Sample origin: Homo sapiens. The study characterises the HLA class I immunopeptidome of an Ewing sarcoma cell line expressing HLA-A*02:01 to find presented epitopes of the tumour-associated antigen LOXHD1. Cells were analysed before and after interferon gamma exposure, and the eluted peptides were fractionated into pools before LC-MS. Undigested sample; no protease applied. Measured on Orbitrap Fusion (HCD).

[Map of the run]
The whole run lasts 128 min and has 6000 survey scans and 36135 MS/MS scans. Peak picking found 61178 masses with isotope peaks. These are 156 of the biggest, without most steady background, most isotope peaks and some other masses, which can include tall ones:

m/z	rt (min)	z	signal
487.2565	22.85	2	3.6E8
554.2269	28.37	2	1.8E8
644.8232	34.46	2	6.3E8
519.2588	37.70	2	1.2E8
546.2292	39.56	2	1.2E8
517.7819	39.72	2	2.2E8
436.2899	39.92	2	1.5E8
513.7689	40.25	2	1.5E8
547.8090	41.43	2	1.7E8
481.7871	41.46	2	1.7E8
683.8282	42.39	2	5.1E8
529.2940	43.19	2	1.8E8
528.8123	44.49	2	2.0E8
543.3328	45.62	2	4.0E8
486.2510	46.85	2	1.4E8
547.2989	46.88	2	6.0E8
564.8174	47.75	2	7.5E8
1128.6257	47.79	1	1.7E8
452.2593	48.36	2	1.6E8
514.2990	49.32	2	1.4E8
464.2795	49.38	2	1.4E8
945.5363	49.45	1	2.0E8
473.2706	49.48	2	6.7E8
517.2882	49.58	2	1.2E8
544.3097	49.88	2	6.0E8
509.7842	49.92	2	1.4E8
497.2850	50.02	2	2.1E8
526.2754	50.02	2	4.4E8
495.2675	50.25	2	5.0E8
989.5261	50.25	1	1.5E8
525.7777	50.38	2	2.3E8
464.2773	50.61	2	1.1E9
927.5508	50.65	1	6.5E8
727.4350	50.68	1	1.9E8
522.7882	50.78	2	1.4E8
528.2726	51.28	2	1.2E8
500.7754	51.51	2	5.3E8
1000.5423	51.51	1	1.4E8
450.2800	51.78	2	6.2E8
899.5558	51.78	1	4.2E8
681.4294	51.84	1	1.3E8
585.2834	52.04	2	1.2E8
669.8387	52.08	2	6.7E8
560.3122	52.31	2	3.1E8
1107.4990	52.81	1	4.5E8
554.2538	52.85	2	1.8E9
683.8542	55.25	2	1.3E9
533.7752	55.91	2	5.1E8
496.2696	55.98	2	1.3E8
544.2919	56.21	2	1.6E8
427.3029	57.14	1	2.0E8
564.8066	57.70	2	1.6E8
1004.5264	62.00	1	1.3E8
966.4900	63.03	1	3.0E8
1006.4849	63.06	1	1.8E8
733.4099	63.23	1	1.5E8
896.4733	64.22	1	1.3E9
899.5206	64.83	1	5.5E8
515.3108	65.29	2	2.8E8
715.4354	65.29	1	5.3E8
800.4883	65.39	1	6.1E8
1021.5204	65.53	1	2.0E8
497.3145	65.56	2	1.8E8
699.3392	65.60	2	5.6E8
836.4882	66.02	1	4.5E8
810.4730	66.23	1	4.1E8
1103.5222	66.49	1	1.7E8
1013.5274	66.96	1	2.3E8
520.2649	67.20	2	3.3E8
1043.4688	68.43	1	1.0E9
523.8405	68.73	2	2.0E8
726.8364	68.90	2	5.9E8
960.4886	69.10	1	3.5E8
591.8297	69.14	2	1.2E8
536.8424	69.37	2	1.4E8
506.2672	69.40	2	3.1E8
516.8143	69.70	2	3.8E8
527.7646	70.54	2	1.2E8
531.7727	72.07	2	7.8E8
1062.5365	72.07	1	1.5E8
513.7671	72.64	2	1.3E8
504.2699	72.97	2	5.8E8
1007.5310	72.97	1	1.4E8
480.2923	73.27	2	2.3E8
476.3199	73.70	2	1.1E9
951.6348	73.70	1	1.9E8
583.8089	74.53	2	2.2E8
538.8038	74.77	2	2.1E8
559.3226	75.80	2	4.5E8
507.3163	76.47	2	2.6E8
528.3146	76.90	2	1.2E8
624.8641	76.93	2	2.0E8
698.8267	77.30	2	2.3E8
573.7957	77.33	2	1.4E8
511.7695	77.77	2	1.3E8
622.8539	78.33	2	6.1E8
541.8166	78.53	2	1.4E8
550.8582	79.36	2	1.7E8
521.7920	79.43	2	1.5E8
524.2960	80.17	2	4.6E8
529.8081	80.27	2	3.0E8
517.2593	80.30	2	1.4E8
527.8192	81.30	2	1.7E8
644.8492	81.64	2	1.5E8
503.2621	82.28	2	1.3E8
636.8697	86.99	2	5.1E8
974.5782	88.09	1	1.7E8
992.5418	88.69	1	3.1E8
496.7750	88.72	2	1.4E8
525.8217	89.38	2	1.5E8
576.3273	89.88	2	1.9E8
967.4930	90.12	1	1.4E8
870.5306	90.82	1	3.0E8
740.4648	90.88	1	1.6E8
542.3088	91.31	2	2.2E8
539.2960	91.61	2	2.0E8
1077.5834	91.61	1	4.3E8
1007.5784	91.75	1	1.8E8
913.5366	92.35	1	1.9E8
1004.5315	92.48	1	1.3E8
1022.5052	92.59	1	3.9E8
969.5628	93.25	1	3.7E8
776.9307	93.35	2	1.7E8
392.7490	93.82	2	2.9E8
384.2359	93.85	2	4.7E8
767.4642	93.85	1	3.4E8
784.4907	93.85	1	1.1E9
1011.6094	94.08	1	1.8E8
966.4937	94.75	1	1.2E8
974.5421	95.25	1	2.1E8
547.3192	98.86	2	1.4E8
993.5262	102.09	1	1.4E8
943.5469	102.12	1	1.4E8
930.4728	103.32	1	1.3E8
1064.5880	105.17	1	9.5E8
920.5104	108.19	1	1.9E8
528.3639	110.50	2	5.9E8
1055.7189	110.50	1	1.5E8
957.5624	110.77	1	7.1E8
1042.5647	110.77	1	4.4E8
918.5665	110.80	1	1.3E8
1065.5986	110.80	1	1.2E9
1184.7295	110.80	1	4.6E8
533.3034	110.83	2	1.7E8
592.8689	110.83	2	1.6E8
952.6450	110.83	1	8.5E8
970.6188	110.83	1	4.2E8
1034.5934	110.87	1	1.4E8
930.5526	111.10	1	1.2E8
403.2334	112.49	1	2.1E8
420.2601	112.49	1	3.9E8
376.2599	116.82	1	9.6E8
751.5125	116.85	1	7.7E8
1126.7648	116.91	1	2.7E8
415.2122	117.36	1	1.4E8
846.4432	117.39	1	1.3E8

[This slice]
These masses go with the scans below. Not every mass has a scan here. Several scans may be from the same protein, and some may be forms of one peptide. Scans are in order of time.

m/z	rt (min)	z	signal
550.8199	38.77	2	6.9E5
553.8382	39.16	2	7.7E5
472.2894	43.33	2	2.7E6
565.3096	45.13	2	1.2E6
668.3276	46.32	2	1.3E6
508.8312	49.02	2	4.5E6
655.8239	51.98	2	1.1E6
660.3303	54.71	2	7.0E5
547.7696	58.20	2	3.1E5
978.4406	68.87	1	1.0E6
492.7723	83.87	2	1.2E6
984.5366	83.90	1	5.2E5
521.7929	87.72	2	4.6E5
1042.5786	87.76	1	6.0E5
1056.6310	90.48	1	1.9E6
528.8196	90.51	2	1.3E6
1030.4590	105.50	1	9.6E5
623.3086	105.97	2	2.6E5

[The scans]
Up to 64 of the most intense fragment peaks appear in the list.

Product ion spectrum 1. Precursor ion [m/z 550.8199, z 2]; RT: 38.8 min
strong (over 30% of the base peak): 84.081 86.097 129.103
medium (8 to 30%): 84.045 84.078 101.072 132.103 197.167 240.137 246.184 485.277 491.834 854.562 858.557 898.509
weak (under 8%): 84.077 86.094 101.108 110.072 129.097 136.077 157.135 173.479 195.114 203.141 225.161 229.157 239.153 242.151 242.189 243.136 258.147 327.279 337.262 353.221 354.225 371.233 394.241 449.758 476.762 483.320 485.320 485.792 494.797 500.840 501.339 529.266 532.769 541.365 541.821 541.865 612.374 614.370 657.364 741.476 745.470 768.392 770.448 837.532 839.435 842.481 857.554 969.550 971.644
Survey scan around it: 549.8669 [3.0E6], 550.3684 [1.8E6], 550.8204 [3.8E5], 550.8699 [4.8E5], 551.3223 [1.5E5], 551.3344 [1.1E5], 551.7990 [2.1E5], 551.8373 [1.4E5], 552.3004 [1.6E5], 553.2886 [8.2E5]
Putative peptide: KLKGDDLQAI
Probability correct: 0.85
Close rivals: none of these, 0.15
Source protein: Heterogeneous nuclear ribonucleoproteins C1/C2 (HNRNPC, P07910) (or a close relative)
Fragment annotation: 84.05 immonium Q-NH3 | 84.08 immonium K-NH3 | 86.10 immonium L/I | 101.07 immonium Q | 101.11 a1 | 132.10 y1 | 203.14 y2 | 225.16 b2-NH3 | 242.19 b2 | 449.76 b8++ | 476.76 b9-NH3++ | 485.28 b9++ | 541.82 prec-H2O++ | 657.36 b6 | 770.45 b7 | 898.51 b8 | 969.55 b9

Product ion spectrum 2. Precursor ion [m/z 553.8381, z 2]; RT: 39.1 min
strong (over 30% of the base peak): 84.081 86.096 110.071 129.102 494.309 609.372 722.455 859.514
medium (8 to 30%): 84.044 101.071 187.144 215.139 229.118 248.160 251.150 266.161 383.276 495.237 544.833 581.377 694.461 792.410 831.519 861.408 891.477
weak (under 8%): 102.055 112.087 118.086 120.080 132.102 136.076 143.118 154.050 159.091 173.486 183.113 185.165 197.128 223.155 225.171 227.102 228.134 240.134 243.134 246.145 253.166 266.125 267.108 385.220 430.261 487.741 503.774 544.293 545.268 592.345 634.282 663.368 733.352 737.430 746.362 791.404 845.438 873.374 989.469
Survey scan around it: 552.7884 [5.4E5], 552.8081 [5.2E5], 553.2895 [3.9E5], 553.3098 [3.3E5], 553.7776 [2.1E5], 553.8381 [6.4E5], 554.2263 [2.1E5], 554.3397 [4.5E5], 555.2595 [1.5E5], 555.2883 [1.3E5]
Putative peptide: RLLPELHKT
Probability correct: 0.99
Source protein: Long-chain fatty acid transport protein 4 (SLC27A4, Q6P1M0)
Fragment annotation: 84.04 immonium E-H2O | 84.08 immonium K-NH3 | 86.10 immonium L/I | 102.06 y1-H2O | 110.07 immonium H | 112.09 immonium R-NH3 | 215.14 EL-CO internal | 223.16 LH-CO internal | 227.10 PE internal | 243.13 EL internal | 248.16 y2 | 251.15 LH internal | 253.17 b2-NH3 | 266.16 HK internal | 383.28 b3 | 385.22 y3 | 430.26 b7++ | 494.31 b8++ | 544.83 prec-H2O++ | 581.38 a5 | 592.35 b5-NH3 | 609.37 b5 | 694.46 a6 | 722.46 b6 | 831.52 a7 | 859.51 b7

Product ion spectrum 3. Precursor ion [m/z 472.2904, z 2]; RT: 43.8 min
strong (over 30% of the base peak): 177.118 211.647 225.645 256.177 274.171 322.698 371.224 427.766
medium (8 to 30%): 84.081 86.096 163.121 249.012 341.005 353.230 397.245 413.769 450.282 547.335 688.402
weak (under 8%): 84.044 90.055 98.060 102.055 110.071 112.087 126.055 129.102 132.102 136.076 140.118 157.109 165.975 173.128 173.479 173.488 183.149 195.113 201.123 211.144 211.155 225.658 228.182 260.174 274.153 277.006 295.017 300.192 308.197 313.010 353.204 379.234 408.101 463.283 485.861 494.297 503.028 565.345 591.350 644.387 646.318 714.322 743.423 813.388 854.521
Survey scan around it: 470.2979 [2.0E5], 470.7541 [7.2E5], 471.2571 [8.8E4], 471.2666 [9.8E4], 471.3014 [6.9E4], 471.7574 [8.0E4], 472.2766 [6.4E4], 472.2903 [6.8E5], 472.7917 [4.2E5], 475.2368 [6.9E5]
Putative peptide: RVPPPPPIA
Probability correct: 0.99
Source protein: Heterogeneous nuclear ribonucleoproteins C1/C2 (HNRNPC, P07910) (or a close relative)
Fragment annotation: 86.10 immonium L/I | 90.06 y1 | 112.09 immonium R-NH3 | 183.15 PI-CO internal | 195.11 PP internal | 211.14 PI internal | 225.65 b4++ | 228.18 a2 | 256.18 b2 | 274.17 b5++ | 300.19 y3 | 308.20 PPI internal | 322.70 b6++ | 353.23 b3 | 371.22 b7++ | 379.23 y4-H2O | 397.25 y4 | 427.77 b8++ | 450.28 b4 | 463.28 prec-H2O++ | 494.30 y5 | 547.34 b5 | 591.35 y6 | 644.39 b6 | 688.40 y7 | 854.52 b8

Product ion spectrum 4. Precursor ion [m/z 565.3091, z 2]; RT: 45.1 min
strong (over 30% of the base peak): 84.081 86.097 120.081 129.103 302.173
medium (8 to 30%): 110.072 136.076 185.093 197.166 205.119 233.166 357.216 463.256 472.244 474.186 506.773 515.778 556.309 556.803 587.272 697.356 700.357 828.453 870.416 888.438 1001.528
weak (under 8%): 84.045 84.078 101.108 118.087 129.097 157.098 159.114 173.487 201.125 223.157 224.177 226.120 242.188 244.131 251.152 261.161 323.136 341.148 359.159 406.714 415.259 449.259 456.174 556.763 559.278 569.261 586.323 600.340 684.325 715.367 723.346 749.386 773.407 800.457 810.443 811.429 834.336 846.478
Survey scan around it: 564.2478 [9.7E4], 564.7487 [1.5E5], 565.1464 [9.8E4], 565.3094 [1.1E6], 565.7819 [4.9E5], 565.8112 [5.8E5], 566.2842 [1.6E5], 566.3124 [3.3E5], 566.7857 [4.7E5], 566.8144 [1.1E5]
Putative peptide: KLDDKDLPSV
Probability correct: 0.99
Source protein: Mediator of RNA polymerase II transcription subunit 15 (MED15, Q96RN5)
Fragment annotation: 84.08 immonium K-NH3 | 86.10 immonium L/I | 101.11 a1 | 118.09 y1 | 205.12 y2 | 224.18 b2-H2O | 242.19 b2 | 302.17 y3 | 357.22 b3 | 359.16 DDK internal | 415.26 y4 | 463.26 b8++ | 472.24 b4 | 474.19 DDKD internal | 506.77 b9++ | 556.31 prec-H2O++ | 556.80 prec-NH3++ | 600.34 b5 | 697.36 b6-H2O | 715.37 b6 | 773.41 y7 | 800.46 a7 | 810.44 b7-H2O | 811.43 b7-NH3 | 828.45 b7 | 888.44 y8 | 1001.53 y9

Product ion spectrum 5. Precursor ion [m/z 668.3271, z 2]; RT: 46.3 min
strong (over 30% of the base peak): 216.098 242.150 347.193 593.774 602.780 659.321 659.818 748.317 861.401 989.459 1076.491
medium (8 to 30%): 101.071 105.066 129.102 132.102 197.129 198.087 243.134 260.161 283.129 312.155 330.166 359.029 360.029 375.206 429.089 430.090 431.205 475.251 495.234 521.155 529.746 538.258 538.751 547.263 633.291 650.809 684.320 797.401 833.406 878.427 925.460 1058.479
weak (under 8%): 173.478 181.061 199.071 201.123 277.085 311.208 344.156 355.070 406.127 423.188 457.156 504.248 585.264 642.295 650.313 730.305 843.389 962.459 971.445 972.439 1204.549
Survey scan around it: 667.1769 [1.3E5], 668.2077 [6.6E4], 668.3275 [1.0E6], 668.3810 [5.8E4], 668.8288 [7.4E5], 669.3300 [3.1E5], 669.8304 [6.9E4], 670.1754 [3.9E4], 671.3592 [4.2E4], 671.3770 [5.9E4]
Putative peptide: KVM(+15.99)EEDLQSQL
Probability correct: 0.99
Source protein: 8-oxo-dGDP phosphatase NUDT18 (NUDT18, Q6ZVK8)
Fragment annotation: 101.07 immonium Q | 132.10 y1 | 198.09 QS-H2O internal | 216.10 QS internal | 242.15 y2-H2O | 243.13 y2-NH3 | 260.16 y2 | 277.09 M(+15.99)E internal | 311.21 b3-CH4SO | 330.17 y3-NH3 | 344.16 QSQ internal | 347.19 y3 | 375.21 b3 | 406.13 M(+15.99)EE internal | 431.21 b7++ | 475.25 y4 | 495.23 b8++ | 504.25 b4 | 521.16 M(+15.99)EED internal | 529.75 b9-H2O++ | 538.75 b9++ | 593.77 b10-H2O++ | 602.78 b10++ | 633.29 b5 | 659.32 prec-H2O++ | 659.82 prec-NH3++ | 684.32 b6-CH4SO | 730.31 b6-H2O | 748.32 b6 | 797.40 b7-CH4SO | 833.41 a7 | 843.39 b7-H2O | 861.40 b7 | 925.46 b8-CH4SO | 971.45 b8-H2O | 972.44 b8-NH3 | 989.46 b8 | 1058.48 b9-H2O | 1076.49 b9 | 1204.55 b10

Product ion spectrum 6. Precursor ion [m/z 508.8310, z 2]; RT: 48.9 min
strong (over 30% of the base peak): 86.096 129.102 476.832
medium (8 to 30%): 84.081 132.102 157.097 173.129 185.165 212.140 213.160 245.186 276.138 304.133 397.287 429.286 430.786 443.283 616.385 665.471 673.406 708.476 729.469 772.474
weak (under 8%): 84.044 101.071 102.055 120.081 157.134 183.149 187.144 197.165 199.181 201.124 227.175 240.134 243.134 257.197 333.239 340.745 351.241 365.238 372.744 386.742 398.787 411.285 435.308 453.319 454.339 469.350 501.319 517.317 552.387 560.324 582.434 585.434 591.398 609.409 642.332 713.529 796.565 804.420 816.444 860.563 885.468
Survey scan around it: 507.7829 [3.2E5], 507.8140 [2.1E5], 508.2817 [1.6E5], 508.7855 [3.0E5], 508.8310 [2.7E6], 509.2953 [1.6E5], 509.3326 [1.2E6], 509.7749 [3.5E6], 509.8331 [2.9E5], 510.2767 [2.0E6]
Putative peptide: KLKM(+15.99)VLGVL
Probability correct: 0.98
Source protein: ATP-binding cassette sub-family C member 3 (ABCC3, O15438)
Fragment annotation: 84.08 immonium K-NH3 | 86.10 immonium L/I | 132.10 y1 | 213.16 y2-H2O | 365.24 b6++ | 443.28 b8++ | 453.32 b4-CH4SO | 476.83 prec-CH4SO++ | 517.32 b4 | 552.39 b5-CH4SO | 616.39 b5 | 665.47 b6-CH4SO | 729.47 b6

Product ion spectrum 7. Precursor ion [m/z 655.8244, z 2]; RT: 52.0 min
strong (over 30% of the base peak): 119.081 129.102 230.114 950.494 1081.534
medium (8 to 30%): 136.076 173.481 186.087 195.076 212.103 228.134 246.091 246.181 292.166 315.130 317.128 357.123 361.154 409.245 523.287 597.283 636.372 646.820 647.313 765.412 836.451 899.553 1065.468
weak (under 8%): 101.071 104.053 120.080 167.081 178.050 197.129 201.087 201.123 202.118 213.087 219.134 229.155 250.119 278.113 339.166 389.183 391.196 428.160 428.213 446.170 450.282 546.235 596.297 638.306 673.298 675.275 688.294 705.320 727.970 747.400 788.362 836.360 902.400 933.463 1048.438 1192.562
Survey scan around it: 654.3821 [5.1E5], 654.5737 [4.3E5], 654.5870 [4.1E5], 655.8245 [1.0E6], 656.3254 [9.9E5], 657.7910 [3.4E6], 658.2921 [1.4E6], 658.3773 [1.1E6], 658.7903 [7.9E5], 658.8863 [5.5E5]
Putative peptide: TQMNAELNYKV
Probability correct: 0.99
Source protein: Glycolipid transfer protein (GLTP, Q9NZD2)
Fragment annotation: 101.07 immonium Q | 104.05 immonium M | 136.08 immonium Y | 186.09 NA internal | 201.09 AE internal | 202.12 a2 | 212.10 b2-H2O | 213.09 b2-NH3 | 228.13 LN internal | 229.16 y2-NH3 | 230.11 b2 | 246.09 MN internal | 246.18 y2 | 250.12 NY-CO internal | 278.11 NY internal | 292.17 YK internal | 315.13 NAE internal | 317.13 MNA internal | 361.15 b3 | 391.20 LNY internal | 409.25 y3 | 428.21 NAEL internal | 446.17 MNAE internal | 523.29 y4 | 546.24 b5 | 596.30 y10-H2O++ | 597.28 b10++ | 636.37 y5 | 646.82 prec-H2O++ | 647.31 prec-NH3++ | 675.28 b6 | 747.40 y6-H2O | 765.41 y6 | 788.36 b7 | 836.45 y7 | 902.40 b8 | 933.46 y8-NH3 | 950.49 y8 | 1048.44 b9-NH3 | 1065.47 b9 | 1081.53 y9 | 1192.56 y10-NH3

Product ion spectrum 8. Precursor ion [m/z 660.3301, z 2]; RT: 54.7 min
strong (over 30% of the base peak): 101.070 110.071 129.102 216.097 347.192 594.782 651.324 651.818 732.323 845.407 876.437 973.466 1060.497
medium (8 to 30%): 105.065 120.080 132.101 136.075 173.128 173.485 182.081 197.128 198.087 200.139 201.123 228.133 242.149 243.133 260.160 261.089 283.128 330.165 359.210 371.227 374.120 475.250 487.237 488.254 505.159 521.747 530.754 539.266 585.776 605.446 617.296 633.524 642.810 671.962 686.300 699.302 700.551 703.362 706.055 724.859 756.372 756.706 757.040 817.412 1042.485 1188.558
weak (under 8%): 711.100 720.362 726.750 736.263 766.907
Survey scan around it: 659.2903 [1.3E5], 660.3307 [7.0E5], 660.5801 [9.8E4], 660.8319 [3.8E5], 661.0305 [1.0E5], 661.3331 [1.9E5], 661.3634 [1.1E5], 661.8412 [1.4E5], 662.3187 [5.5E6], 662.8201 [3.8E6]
Relative to scan 5, this peptide measures about 15.99 Da lighter. Shared peaks include that scan's y1, y2, y3 and y4. Moved by the same mass: that scan's b3 to 359.21, b4 to 488.25, b5 to 617.30, b6 to 732.32, b7 to 845.41.
Putative peptide: KVMEEDLQSQL
Probability correct: 0.99
Source protein: 8-oxo-dGDP phosphatase NUDT18 (NUDT18, Q6ZVK8)
Fragment annotation: 101.07 immonium Q | 132.10 y1 | 198.09 QS-H2O internal | 216.10 QS internal | 242.15 y2-H2O | 243.13 y2-NH3 | 260.16 y2 | 261.09 ME internal | 330.17 y3-NH3 | 347.19 y3 | 359.21 b3 | 374.12 EED internal | 475.25 y4 | 487.24 b8++ | 488.25 b4 | 505.16 MEED internal | 521.75 b9-H2O++ | 530.75 b9++ | 585.78 b10-H2O++ | 594.78 b10++ | 617.30 b5 | 651.32 prec-H2O++ | 651.82 prec-NH3++ | 703.36 y6 | 732.32 b6 | 817.41 a7 | 845.41 b7 | 973.47 b8 | 1042.49 b9-H2O | 1060.50 b9 | 1188.56 b10

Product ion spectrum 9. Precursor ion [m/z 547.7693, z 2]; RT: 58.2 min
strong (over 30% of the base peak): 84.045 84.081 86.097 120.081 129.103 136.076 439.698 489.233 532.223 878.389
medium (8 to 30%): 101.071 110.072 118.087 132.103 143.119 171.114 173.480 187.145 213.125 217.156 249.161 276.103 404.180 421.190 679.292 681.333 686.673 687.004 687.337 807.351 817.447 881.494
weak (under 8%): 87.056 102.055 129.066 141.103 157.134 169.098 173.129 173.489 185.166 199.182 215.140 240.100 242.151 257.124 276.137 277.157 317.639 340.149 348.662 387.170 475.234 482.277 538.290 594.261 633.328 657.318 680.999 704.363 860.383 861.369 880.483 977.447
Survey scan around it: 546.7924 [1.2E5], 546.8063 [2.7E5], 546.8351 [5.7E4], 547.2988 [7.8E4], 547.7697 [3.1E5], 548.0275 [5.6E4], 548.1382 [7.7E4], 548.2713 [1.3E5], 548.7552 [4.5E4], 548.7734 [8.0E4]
Putative peptide: M(+15.99)QQQFQAVV
Probability correct: 0.98
Source protein: Mediator of RNA polymerase II transcription subunit 15 (MED15, Q96RN5)
Fragment annotation: 84.05 immonium Q-NH3 | 101.07 immonium Q | 118.09 y1 | 120.08 immonium F | 217.16 y2 | 276.10 b2 | 475.23 QFQA internal | 532.22 b4 | 679.29 b5 | 807.35 b6 | 860.38 b7-H2O | 861.37 b7-NH3 | 878.39 b7

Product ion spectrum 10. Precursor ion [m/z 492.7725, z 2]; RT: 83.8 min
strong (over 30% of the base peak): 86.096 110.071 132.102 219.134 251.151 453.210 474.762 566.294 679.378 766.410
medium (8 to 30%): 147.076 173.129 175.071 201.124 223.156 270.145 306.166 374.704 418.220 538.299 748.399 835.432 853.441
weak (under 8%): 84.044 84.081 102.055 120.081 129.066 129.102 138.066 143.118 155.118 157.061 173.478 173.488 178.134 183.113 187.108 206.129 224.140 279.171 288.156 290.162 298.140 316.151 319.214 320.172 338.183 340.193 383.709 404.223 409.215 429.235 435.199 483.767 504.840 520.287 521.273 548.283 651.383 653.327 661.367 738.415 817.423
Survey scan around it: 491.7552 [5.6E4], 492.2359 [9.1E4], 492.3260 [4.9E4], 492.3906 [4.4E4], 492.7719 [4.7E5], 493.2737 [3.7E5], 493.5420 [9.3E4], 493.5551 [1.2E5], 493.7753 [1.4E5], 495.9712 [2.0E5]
Putative peptide: HLSDLISSL
Probability correct: 0.99
Source protein: Cytoplasmic polyadenylation element-binding protein 1 (CPEB1, Q9BZB8)
Fragment annotation: 86.10 immonium L/I | 110.07 immonium H | 132.10 y1 | 147.08 SS-CO internal | 157.06 SS-H2O internal | 175.07 SS internal | 201.12 y2-H2O | 219.13 y2 | 223.16 a2 | 251.15 b2 | 288.16 y3-H2O | 298.14 LSD-H2O internal | 306.17 y3 | 316.15 LSD internal | 320.17 b3-H2O | 338.18 b3 | 340.19 b6++ | 374.70 b7-H2O++ | 383.71 b7++ | 418.22 b8-H2O++ | 429.24 LSDL internal | 435.20 b4-H2O | 453.21 b4 | 483.77 prec-H2O++ | 538.30 a5 | 548.28 b5-H2O | 566.29 b5 | 651.38 a6 | 661.37 b6-H2O | 679.38 b6 | 738.42 a7 | 748.40 b7-H2O | 766.41 b7 | 835.43 b8-H2O | 853.44 b8

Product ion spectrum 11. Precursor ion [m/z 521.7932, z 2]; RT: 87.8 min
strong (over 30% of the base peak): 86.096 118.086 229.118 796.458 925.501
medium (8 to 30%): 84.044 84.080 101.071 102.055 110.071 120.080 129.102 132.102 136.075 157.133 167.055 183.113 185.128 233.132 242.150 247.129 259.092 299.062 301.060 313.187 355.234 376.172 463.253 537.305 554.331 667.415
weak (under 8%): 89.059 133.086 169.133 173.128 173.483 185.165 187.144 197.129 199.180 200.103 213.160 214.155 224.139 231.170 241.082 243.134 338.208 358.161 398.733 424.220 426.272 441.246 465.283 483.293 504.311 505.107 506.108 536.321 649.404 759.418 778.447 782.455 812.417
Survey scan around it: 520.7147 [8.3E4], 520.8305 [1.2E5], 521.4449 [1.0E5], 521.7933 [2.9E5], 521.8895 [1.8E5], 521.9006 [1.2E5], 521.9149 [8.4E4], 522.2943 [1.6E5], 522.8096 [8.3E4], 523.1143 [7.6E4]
Putative peptide: QLIQALEEV
Probability correct: 0.99
Source protein: WASH complex subunit 5 (WASHC5, Q12768)
Fragment annotation: 84.04 immonium E-H2O | 86.10 immonium L/I | 101.07 a1 | 102.06 immonium E | 118.09 y1 | 157.13 AL-CO internal | 185.13 AL internal | 200.10 QA internal | 214.16 a2 | 224.14 b2-H2O | 229.12 y2-H2O | 241.08 EE-H2O internal | 242.15 b2 | 243.13 LE internal | 247.13 y2 | 259.09 EE internal | 313.19 IQA internal | 338.21 b3-NH3 | 355.23 b3 | 358.16 y3-H2O | 376.17 y3 | 426.27 LIQA internal | 465.28 b4-H2O | 483.29 b4 | 536.32 b5-H2O | 537.31 b5-NH3 | 554.33 b5 | 649.40 b6-H2O | 667.42 b6 | 778.45 b7-H2O | 796.46 b7 | 925.50 b8

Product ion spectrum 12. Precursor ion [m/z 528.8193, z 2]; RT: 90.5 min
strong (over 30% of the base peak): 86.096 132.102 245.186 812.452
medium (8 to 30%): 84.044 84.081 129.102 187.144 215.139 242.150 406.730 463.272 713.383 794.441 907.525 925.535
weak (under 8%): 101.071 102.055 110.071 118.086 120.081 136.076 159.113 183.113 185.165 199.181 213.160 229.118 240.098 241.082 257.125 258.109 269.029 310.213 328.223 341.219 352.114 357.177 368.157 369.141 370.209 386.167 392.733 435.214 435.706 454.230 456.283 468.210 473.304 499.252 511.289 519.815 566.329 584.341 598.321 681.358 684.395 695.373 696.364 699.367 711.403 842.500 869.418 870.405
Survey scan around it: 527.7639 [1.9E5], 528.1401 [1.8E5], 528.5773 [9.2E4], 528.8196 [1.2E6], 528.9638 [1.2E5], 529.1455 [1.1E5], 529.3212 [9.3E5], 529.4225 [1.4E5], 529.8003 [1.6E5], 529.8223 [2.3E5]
Putative peptide: TILQQEVLL
Probability correct: 0.99
Source protein: Vezatin (VEZT, Q9HBM0)
Fragment annotation: 84.04 immonium E-H2O | 86.10 immonium L/I | 101.07 immonium Q | 102.06 immonium E | 132.10 y1 | 185.17 VL-CO internal | 187.14 a2 | 213.16 VL internal | 215.14 b2 | 229.12 EV internal | 240.10 QE-H2O internal | 242.15 LQ internal | 245.19 y2 | 257.13 QQ internal | 258.11 QE internal | 310.21 b3-H2O | 328.22 b3 | 357.18 QEV internal | 368.16 QQE-H2O internal | 370.21 LQQ internal | 386.17 QQE internal | 456.28 b4 | 499.25 LQQE internal | 519.82 prec-H2O++ | 566.33 b5-H2O | 584.34 b5 | 695.37 b6-H2O | 696.36 b6-NH3 | 711.40 y6-H2O | 713.38 b6 | 794.44 b7-H2O | 812.45 b7 | 842.50 y7 | 907.53 b8-H2O | 925.54 b8

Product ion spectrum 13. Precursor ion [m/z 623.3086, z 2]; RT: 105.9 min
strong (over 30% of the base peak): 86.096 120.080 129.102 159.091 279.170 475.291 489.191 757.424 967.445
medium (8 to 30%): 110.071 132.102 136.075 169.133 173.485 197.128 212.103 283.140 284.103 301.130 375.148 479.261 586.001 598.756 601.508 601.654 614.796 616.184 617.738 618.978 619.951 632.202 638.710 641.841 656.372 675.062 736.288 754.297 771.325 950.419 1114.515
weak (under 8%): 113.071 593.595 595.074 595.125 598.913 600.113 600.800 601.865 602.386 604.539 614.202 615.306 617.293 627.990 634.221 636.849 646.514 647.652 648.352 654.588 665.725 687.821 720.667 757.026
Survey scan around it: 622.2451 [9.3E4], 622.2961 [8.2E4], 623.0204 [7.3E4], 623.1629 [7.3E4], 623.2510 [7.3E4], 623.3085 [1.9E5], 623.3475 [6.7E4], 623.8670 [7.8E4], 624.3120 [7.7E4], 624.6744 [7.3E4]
Putative peptide: GMWNPNAPVFL
Probability correct: 0.99
Source protein: Rab GTPase-activating protein 1-like (RABGAP1L, Q5R372)
Fragment annotation: 86.10 immonium L/I | 120.08 immonium F | 132.10 y1 | 159.09 immonium W | 169.13 PV-CO internal | 197.13 PV internal | 212.10 NP internal | 279.17 y2 | 283.14 PNA internal | 301.13 WN internal | 375.15 b3 | 475.29 y4 | 479.26 PNAPV internal | 489.19 b4 | 614.80 prec-NH3++ | 754.30 b7-NH3 | 757.42 y7 | 771.33 b7 | 950.42 b9-NH3 | 967.45 b9 | 1114.52 b10

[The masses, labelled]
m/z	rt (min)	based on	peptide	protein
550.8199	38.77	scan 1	KLKGDDLQAI	HNRNPC (or a close relative)
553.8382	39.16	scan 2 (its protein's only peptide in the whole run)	RLLPELHKT	SLC27A4 (rests on one peptide)
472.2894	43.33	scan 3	RVPPPPPIA	HNRNPC (or a close relative)
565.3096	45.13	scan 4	KLDDKDLPSV	MED15
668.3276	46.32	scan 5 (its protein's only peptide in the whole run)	KVM(+15.99)EEDLQSQL	NUDT18 (rests on one peptide)
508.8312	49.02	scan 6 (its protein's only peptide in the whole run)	KLKM(+15.99)VLGVL	ABCC3 (rests on one peptide)
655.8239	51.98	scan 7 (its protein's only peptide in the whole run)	TQMNAELNYKV	GLTP (rests on one peptide)
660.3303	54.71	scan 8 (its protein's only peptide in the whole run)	KVMEEDLQSQL	NUDT18 (rests on one peptide)
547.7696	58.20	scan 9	M(+15.99)QQQFQAVV	MED15
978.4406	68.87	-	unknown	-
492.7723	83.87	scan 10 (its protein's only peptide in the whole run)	HLSDLISSL	CPEB1 (rests on one peptide)
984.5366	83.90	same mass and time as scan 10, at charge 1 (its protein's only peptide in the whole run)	HLSDLISSL	CPEB1 (rests on one peptide)
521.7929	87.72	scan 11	QLIQALEEV	WASHC5
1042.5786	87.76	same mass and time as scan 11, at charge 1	QLIQALEEV	WASHC5
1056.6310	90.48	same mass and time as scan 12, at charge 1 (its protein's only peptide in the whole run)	TILQQEVLL	VEZT (rests on one peptide)
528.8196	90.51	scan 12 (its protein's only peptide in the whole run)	TILQQEVLL	VEZT (rests on one peptide)
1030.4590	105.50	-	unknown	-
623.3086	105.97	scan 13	GMWNPNAPVFL	RABGAP1L

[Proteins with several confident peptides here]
- Scans 1 and 3: 2 peptides of Heterogeneous nuclear ribonucleoproteins C1/C2 (HNRNPC, P07910). These scans cover residues 142-150 and 187-196 of its 306 residues. Each could also come from a close relative.
- Scans 4 and 9: 2 peptides of Mediator of RNA polymerase II transcription subunit 15 (MED15, Q96RN5). These scans cover residues 196-204 and 709-718 of its 788 residues.